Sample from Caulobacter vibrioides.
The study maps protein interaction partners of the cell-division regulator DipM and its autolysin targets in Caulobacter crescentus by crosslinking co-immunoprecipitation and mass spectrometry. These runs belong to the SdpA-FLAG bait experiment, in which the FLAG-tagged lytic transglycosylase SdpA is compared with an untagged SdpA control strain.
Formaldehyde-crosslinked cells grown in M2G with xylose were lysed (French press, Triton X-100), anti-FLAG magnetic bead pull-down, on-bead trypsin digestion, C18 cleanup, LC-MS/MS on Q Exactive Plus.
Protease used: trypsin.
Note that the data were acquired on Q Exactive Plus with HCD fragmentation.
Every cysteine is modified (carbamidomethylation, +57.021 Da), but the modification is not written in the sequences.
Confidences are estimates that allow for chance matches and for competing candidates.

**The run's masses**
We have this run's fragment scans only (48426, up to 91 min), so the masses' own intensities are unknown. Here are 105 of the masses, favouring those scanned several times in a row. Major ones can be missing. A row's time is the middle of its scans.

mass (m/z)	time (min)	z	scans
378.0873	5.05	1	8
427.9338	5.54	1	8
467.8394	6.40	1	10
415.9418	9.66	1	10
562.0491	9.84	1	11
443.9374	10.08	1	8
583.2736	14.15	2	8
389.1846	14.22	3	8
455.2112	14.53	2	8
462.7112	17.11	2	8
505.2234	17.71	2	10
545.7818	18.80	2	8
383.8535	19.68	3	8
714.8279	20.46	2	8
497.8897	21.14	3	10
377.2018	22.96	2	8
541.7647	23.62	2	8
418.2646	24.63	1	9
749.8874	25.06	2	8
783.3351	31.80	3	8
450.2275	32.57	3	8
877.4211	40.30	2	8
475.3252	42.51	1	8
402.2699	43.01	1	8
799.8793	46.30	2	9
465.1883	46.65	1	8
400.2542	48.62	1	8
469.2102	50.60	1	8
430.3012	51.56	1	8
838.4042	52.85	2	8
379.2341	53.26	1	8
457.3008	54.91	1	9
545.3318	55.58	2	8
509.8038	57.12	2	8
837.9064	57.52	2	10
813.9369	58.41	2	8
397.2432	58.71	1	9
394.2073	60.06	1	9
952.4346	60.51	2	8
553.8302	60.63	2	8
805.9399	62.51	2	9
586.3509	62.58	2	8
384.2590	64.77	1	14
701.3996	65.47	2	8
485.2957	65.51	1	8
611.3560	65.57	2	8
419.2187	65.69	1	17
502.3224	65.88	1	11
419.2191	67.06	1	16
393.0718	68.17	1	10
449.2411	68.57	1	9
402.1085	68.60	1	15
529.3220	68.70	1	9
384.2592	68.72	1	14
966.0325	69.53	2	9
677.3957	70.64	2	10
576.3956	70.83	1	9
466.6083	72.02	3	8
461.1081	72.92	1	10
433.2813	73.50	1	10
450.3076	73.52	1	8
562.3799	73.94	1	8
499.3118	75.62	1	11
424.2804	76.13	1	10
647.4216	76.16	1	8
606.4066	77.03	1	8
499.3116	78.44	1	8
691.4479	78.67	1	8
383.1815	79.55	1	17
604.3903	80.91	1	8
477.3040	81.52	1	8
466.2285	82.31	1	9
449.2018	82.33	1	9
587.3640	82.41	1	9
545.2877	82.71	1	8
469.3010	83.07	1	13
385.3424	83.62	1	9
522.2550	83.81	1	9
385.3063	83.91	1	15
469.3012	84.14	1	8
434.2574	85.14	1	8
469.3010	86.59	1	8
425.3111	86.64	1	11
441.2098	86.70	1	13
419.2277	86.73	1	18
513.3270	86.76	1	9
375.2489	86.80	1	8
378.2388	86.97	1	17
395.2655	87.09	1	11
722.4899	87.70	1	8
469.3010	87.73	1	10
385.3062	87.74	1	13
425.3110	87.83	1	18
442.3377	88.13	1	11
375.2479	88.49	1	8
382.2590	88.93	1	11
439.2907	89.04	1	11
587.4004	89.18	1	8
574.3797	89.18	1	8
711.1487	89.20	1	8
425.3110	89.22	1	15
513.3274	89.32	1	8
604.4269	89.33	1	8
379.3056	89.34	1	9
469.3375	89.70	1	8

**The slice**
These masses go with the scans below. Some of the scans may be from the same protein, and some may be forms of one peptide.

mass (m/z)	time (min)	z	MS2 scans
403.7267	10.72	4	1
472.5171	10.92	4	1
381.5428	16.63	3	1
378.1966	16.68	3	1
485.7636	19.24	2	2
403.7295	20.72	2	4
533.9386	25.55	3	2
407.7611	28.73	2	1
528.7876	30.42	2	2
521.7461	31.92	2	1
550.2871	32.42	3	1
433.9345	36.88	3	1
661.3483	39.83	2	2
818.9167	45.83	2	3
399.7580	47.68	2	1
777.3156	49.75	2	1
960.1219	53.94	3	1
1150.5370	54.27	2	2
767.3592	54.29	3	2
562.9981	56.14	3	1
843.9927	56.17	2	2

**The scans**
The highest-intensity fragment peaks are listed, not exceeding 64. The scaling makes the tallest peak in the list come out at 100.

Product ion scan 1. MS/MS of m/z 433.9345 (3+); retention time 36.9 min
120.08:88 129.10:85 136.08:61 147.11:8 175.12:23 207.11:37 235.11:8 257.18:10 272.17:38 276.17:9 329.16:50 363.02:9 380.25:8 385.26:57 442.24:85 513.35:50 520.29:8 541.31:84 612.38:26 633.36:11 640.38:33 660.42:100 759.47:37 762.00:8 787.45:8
Explained peaks:
175.12  y1
272.17  y2
385.26  y3
513.35  y4
257.18  y4++
660.42  y5
380.25  y6++
329.16  b3
442.24  b4
541.31  b5
640.38  b6
787.45  b7
612.38  a6
276.17  internal FK
120.08  Imm-F
Possible sequences: {"RGDIVVFKLPR": "99%"}
From: Signal peptidase I (CCNA_01629, A0A0H3C8K1)

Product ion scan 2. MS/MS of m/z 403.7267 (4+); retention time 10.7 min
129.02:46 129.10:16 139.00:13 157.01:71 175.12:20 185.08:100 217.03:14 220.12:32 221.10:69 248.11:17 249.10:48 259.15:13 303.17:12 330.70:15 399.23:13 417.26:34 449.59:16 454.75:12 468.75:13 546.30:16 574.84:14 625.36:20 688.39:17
Explained peaks:
175.12  y1
417.26  y4
546.30  y5
574.84  y10++
625.36  y11++
449.59  y12+++
248.11  b2-H2O
249.10  b2-NH3
468.75  b8-NH3++
399.23  p-H2O++++
688.39  internal PTVRPH
Possible sequences: {"QHPTVRPHLEGGKR": "90%"}
From: Electron transfer flavoprotein-ubiquinone oxidoreductase (fzeA, A0A0H3C7Z9)

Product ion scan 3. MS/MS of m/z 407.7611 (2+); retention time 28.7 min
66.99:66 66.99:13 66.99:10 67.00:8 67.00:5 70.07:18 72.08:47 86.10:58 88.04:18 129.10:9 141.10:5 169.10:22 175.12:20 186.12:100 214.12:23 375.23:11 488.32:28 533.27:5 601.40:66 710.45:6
Explained peaks:
175.12  y1
375.23  y3
488.32  y4
601.40  y5
214.12  b2
186.12  a2
72.08  Imm-V
86.10  Imm-L/I
Possible sequences: {"NVILTVR": "99%"}
From: Probable potassium transport system protein Kup (kup, B8GXM1)

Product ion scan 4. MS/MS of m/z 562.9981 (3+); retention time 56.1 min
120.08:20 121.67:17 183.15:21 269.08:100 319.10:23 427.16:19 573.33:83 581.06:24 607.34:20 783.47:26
Explained peaks:
573.33  y5
783.47  y7
607.34  b6
Possible sequences: {"VEPLAPPISPLPVTTR": "60%"}
From: Polyprenyl-phosphate beta-D-glucosyltransferase (CCNA_02983, A0A0H3CC09), if the peptide is right

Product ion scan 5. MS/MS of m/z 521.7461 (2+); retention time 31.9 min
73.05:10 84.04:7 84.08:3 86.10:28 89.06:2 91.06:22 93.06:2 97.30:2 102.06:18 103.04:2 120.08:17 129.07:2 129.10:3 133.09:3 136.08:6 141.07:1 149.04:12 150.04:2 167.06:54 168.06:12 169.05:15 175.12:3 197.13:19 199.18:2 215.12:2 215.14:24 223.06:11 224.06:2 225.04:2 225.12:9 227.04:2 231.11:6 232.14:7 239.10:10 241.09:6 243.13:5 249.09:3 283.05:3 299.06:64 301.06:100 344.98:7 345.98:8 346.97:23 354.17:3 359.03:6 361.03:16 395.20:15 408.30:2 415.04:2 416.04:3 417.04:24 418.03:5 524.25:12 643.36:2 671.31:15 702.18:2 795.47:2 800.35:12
Explained peaks:
175.12  y1
232.14  y2
395.20  y3
524.25  y4
671.31  y5
800.35  y6
243.13  b2
215.12  y2-NH3
225.12  b2-H2O
354.17  b3-H2O
102.06  a1
215.14  a2
84.04  Imm-E-H2O
86.10  Imm-L/I
120.08  Imm-F
136.08  Imm-Y
Possible sequences: {"ELEFEYGR": "99%"}
From: Hydroxyacylglutathione hydrolase (CCNA_00971, A0A0H3C530)

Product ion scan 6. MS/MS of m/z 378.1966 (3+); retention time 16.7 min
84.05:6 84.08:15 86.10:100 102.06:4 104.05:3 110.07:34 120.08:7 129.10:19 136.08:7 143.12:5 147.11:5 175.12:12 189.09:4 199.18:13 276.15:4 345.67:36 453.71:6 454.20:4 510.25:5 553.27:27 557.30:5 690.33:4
Explained peaks:
175.12  y1
553.27  y5
690.33  y6
345.67  y6++
453.71  y8++
510.25  y9++
199.18  a2
84.05  Imm-E-H2O
86.10  Imm-L/I
102.06  Imm-E
110.07  Imm-H
120.08  Imm-F
Possible sequences: {"LLSEHGSFSR": "99%"}
From: LysR-family transcriptional regulator (CCNA_03811, A0A0H3CCL0)

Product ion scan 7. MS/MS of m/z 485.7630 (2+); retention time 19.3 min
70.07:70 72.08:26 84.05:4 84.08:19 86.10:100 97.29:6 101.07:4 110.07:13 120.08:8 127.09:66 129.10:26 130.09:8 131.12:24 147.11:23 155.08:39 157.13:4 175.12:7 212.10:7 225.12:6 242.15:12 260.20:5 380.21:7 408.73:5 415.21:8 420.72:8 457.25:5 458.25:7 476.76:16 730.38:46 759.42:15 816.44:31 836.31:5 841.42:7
Explained peaks:
147.11  y1
260.20  y2
759.42  y7
380.21  y7++
816.44  y8
408.73  y8++
457.25  y9++
155.08  b2
212.10  b3
129.10  y1-H2O
130.09  y1-NH3
127.09  a2
476.76  p-H2O++
70.07  Imm-P
72.08  Imm-V
84.05  Imm-E-H2O
84.08  Imm-K-NH3
86.10  Imm-L/I
Possible sequences: {"GPGPESSVLK": "99%"}
From: Acyl-CoA dehydrogenase (CCNA_01368, A0A0H3C7R5)

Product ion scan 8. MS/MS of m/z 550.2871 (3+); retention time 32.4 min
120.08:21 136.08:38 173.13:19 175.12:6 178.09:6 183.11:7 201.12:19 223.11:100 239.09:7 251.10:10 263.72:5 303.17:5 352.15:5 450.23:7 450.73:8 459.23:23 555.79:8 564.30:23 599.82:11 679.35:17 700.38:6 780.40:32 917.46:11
Explained peaks:
175.12  y1
679.35  y6
780.40  y7
917.46  y8
459.23  y8++
564.30  y10++
599.82  y11++
251.10  b2
450.23  y8-H2O++
555.79  y10-NH3++
223.11  a2
173.13  internal TV-CO
183.11  internal TV-H2O
201.12  internal TV
120.08  Imm-F
136.08  Imm-Y
450.73  y8-H2O++ isotope
Possible sequences: {"SYTVAPLHTSAFQAR": "99%"}
From: O-antigen polymerase (CCNA_00164, A0A0H3C5B6)

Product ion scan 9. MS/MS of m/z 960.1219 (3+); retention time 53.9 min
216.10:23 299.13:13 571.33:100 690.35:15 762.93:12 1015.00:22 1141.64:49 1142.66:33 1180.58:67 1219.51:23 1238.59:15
Explained peaks:
1141.64  y9
571.33  y9++
1015.00  y18++
1180.58  y21++
216.10  b2
299.13  b3-H2O
Possible sequences: {"NTTSDPYAGATAEEVDDPRVWSEVIR": "60%"}
From: Sulfite reductase, beta subunit (cysI, A0A0H3C5T3), if the peptide is right

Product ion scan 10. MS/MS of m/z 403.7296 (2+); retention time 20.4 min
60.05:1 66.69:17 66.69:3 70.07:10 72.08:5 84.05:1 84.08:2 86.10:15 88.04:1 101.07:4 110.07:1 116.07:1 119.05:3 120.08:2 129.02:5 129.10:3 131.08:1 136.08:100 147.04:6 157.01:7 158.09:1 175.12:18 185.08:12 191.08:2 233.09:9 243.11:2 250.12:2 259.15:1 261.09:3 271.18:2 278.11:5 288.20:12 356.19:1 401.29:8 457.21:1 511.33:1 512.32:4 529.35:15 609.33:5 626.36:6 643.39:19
Explained peaks:
175.12  y1
288.20  y2
643.39  y6
158.09  y1-NH3
271.18  y2-NH3
626.36  y6-NH3
356.19  internal AIGN
86.10  Imm-L/I
136.08  Imm-Y
Possible sequences: {"YAIGNLR": "25%"}
From: Chitooligosaccharide deacetylase (CCNA_01180, A0A0H3C7H9), if the peptide is right

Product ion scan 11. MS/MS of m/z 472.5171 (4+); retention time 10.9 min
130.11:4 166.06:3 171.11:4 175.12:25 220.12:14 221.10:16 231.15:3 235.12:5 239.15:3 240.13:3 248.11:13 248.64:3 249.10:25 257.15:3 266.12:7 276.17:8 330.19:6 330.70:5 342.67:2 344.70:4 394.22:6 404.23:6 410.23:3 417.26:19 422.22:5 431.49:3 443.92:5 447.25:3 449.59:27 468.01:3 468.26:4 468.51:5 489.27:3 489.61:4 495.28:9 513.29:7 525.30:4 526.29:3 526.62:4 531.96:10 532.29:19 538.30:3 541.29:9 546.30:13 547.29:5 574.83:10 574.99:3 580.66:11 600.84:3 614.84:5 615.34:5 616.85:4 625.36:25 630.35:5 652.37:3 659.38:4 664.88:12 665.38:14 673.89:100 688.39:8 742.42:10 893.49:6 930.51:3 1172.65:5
Compared with scan 2, this peptide measures about 275.16 Da heavier. Shared peaks include that scan's y1, y4, y5, y10++, y11++ and y12+++.
Explained peaks:
175.12  y1
417.26  y4
546.30  y5
659.38  y6
330.19  y6++
893.49  y8
447.25  y8++
525.30  y9++
574.83  y10++
625.36  y11++
673.89  y12++
449.59  y12+++
742.42  y13++
495.28  y13+++
580.66  y15+++
276.17  b2
404.23  b3
541.29  b4
614.84  b10++
410.23  b10+++
616.85  y11-NH3++
664.88  y12-H2O++
665.38  y12-NH3++
489.27  b8-NH3++
513.29  a4
468.01  p-H2O++++
468.26  p-NH3++++
235.12  internal HP
266.12  internal QH
394.22  internal KQH
688.39  internal PTVRPH
468.51  p-NH3++++ isotope
615.34  b10++ isotope
Possible sequences: {"FKQHPTVRPHLEGGKR": "99%"}
From: Electron transfer flavoprotein-ubiquinone oxidoreductase (fzeA, A0A0H3C7Z9)

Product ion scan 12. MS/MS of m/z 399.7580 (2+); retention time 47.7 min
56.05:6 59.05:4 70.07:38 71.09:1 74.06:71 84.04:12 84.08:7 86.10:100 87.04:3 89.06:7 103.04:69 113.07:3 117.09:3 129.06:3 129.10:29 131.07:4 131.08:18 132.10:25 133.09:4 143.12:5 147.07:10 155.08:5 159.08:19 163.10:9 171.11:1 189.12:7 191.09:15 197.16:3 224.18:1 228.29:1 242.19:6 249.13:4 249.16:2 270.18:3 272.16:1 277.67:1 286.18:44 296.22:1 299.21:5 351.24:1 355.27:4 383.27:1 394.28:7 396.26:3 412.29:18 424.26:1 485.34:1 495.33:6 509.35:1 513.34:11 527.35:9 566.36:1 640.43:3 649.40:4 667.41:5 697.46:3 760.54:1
Explained peaks:
132.10  y1
189.12  y2
286.18  y3
527.35  y5
640.43  y6
697.46  y7
159.08  b2
272.16  b3
513.34  b5
667.41  b7
171.11  y2-H2O
495.33  b5-H2O
649.40  b7-H2O
74.06  a1
131.08  a2
485.34  a5
155.08  internal PG
242.19  internal IK
299.21  internal GIK
355.27  internal IKL
396.26  internal KLPG
412.29  internal GIKL
70.07  Imm-P
84.08  Imm-K-NH3
86.10  Imm-L/I
Possible sequences: {"TGIKLPGL": "99%"}
From: Beta-barrel assembly machine (BAM) protein BamF (bamF, A0A0H3C6G4)

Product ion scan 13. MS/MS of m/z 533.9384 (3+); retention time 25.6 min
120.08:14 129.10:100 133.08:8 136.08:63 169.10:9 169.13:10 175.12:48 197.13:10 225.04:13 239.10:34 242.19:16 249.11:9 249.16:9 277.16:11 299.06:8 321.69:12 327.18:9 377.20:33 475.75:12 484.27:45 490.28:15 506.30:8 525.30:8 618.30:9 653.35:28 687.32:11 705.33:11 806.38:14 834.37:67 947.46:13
Explained peaks:
249.11  y2
377.20  y3
490.28  y4
653.35  y5
327.18  y5++
618.30  b5
705.33  b6
834.37  b7
947.46  b8
687.32  b6-H2O
806.38  a7
242.19  internal LK
249.16  internal IY-CO
277.16  internal IY
506.30  internal YLKT
120.08  Imm-F
136.08  Imm-Y
Possible sequences: {"FREQGSEIYLKTE": "99%"}
From: Phosphomethylpyrimidine synthase (thiC, B8GX84)

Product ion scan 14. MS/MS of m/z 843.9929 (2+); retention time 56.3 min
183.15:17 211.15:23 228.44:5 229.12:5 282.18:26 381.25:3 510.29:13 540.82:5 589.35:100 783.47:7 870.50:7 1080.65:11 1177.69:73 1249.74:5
Explained peaks:
783.47  y7
870.50  y8
1080.65  y10
540.82  y10++
1177.69  y11
589.35  y11++
229.12  b2
510.29  b5
183.15  internal PL-CO
211.15  internal PL
282.18  internal PLA
Possible sequences: {"VEPLAPPISPLPVTTR": "90%"}
From: Polyprenyl-phosphate beta-D-glucosyltransferase (CCNA_02983, A0A0H3CC09)

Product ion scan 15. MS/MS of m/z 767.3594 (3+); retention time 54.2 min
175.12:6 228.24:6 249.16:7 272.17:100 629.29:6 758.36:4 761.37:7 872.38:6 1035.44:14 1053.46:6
Explained peaks:
175.12  y1
272.17  y2
629.29  y6
872.38  y8
1035.44  y9
761.37  b7
1053.46  b9
249.16  a2
Possible sequences: {"LYCPAGVYEVLYNEQGGDPR": "90%"}
From: Electron transfer flavoprotein-ubiquinone oxidoreductase (fzeA, A0A0H3C7Z9)

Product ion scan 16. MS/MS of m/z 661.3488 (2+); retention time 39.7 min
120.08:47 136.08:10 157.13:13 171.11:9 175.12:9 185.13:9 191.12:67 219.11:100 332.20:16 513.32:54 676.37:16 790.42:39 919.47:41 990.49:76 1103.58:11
Explained peaks:
175.12  y1
513.32  y5
676.37  y6
790.42  y7
919.47  y8
990.49  y9
1103.58  y10
219.11  b2
332.20  b3
191.12  a2
157.13  internal IA-CO
171.11  internal GL
185.13  internal IA
120.08  Imm-F
136.08  Imm-Y
Possible sequences: {"AFIAENYPAGLR": "99%"}
From: Acyl-CoA dehydrogenase (CCNA_01368, A0A0H3C7R5)

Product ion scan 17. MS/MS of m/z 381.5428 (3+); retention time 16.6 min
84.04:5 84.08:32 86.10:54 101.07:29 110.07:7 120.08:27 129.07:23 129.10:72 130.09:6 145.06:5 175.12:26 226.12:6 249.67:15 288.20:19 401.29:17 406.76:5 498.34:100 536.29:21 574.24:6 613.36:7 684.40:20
Explained peaks:
175.12  y1
288.20  y2
401.29  y3
498.34  y4
249.67  y4++
613.36  y5
684.40  y6
536.29  y10++
129.07  b2
101.07  a2
145.06  internal GS
84.08  Imm-K-NH3
86.10  Imm-L/I
Possible sequences: {"AGSDKADPLIR": "99%"}
From: Beta-barrel assembly machine (BAM) protein BamF (bamF, A0A0H3C6G4)

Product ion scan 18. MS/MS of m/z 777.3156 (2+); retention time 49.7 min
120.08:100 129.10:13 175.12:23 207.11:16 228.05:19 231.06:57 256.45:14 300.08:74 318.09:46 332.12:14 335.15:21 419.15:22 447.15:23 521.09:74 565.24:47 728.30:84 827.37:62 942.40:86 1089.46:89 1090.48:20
Explained peaks: no assignments
Possible sequences: no reliable match

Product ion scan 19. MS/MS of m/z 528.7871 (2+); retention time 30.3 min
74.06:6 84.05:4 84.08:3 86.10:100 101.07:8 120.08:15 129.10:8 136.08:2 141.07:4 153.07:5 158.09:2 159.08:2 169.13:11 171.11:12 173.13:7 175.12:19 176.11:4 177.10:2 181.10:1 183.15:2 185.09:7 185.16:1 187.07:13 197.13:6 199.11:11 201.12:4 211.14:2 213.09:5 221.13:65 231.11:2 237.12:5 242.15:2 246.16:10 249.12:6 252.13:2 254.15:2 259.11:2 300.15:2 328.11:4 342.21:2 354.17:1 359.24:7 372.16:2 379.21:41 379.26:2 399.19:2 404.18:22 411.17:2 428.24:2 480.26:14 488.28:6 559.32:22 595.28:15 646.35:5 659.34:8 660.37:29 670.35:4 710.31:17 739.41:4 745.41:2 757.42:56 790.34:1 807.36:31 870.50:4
Explained peaks:
175.12  y1
246.16  y2
359.24  y3
488.28  y4
559.32  y5
660.37  y6
757.42  y7
379.21  y7++
870.50  y8
187.07  b2
300.15  b3
158.09  y1-NH3
342.21  y3-NH3
739.41  y7-H2O
159.08  a2
171.11  internal PT-CO
181.10  internal PT-H2O
183.15  internal LP-CO
199.11  internal PT
211.14  internal LP
399.19  internal PTAE
74.06  Imm-T
84.05  Imm-E-H2O
86.10  Imm-L/I
Possible sequences: {"ADLPTAELAR": "99%"}
From: Sulfite reductase, beta subunit (cysI, A0A0H3C5T3)
Likely interfering peptide: TFPDDSFAR, 2+, precursor 528.24. Ions: b2 249.12, y4 480.26, y5 595.28, y6 710.31, y7 807.36

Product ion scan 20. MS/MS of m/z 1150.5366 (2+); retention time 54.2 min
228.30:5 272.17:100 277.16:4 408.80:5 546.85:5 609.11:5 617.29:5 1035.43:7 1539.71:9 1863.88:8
Explained peaks:
272.17  y2
1035.43  y9
1539.71  y13
1863.88  y17
277.16  b2
Possible sequences: {"LYCPAGVYEVLYNEQGGDPR": "90%"}
From: Electron transfer flavoprotein-ubiquinone oxidoreductase (fzeA, A0A0H3C7Z9)

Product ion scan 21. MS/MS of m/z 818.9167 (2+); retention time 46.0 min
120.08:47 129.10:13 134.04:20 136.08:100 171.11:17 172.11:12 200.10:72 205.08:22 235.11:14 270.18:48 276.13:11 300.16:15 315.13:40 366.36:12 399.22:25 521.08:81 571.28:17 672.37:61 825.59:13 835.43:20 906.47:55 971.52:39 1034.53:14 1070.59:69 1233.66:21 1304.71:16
Explained peaks:
134.04  y1
205.08  y2
571.28  y10++
270.18  b3
399.22  b4
971.52  b9
1070.59  b10
1233.66  b11
1304.71  b12
315.13  y3-H2O
129.10  a2
171.11  internal GL
172.11  internal AQ-CO
200.10  internal AQ
235.11  internal YA
300.16  internal GLE
672.37  internal PFKEAV
120.08  Imm-F
136.08  Imm-Y
Possible sequences: {"VGLEPFKEAVYAQAD": "99%"}
From: Sulfite reductase, beta subunit (cysI, A0A0H3C5T3)

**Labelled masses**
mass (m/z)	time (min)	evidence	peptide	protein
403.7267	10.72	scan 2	QHPTVRPHLEGGKR	fzeA
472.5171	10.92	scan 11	FKQHPTVRPHLEGGKR	fzeA
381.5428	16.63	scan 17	AGSDKADPLIR	bamF
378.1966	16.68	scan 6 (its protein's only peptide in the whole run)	LLSEHGSFSR	LysR-family transcriptional regulator (A0A0H3CCL0) (rests on one peptide)
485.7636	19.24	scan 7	GPGPESSVLK	Acyl-CoA dehydrogenase (A0A0H3C7R5)
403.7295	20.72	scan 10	YAIGNLR (only a guess)	Chitooligosaccharide deacetylase (A0A0H3C7H9), if the peptide is right
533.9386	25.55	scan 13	FREQGSEIYLKTE	thiC
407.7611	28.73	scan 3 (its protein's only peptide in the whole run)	NVILTVR	kup (rests on one peptide)
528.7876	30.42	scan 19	ADLPTAELAR	cysI
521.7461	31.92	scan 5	ELEFEYGR	Hydroxyacylglutathione hydrolase (A0A0H3C530)
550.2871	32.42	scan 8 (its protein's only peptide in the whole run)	SYTVAPLHTSAFQAR	O-antigen polymerase (A0A0H3C5B6) (rests on one peptide)
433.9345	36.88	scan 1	RGDIVVFKLPR	Signal peptidase I (A0A0H3C8K1)
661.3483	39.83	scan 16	AFIAENYPAGLR	Acyl-CoA dehydrogenase (A0A0H3C7R5)
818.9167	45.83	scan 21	VGLEPFKEAVYAQAD	cysI
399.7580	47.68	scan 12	TGIKLPGL	bamF
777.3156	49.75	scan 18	unlabelled	-
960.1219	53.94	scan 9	NTTSDPYAGATAEEVDDPRVWSEVIR (uncertain)	cysI, if the peptide is right
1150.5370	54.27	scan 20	LYCPAGVYEVLYNEQGGDPR	fzeA
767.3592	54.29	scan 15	LYCPAGVYEVLYNEQGGDPR	fzeA
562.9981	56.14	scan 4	VEPLAPPISPLPVTTR (uncertain)	Polyprenyl-phosphate beta-D-glucosyltransferase (A0A0H3CC09), if the peptide is right
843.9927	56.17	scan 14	VEPLAPPISPLPVTTR	Polyprenyl-phosphate beta-D-glucosyltransferase (A0A0H3CC09)

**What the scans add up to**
- Scans 2, 11, 15 and 20: 3 peptides of Electron transfer flavoprotein-ubiquinone oxidoreductase (fzeA, A0A0H3C7Z9). These scans cover residues 285-300 and 500-519 of its 558 residues.
- Scans 7 and 16: 2 peptides of Acyl-CoA dehydrogenase (CCNA_01368, A0A0H3C7R5). These scans cover residues 18-29 and 317-326 of its 404 residues.
- Scans 12 and 17: 2 peptides of Beta-barrel assembly machine (BAM) protein BamF (bamF, A0A0H3C6G4). These scans cover residues 99-109 and 182-189 of its 189 residues.
- Scans 19 and 21: 2 peptides of Sulfite reductase, beta subunit (cysI, A0A0H3C5T3). These scans cover residues 279-288 and 538-552 of its 552 residues. Scan 9 may belong here too.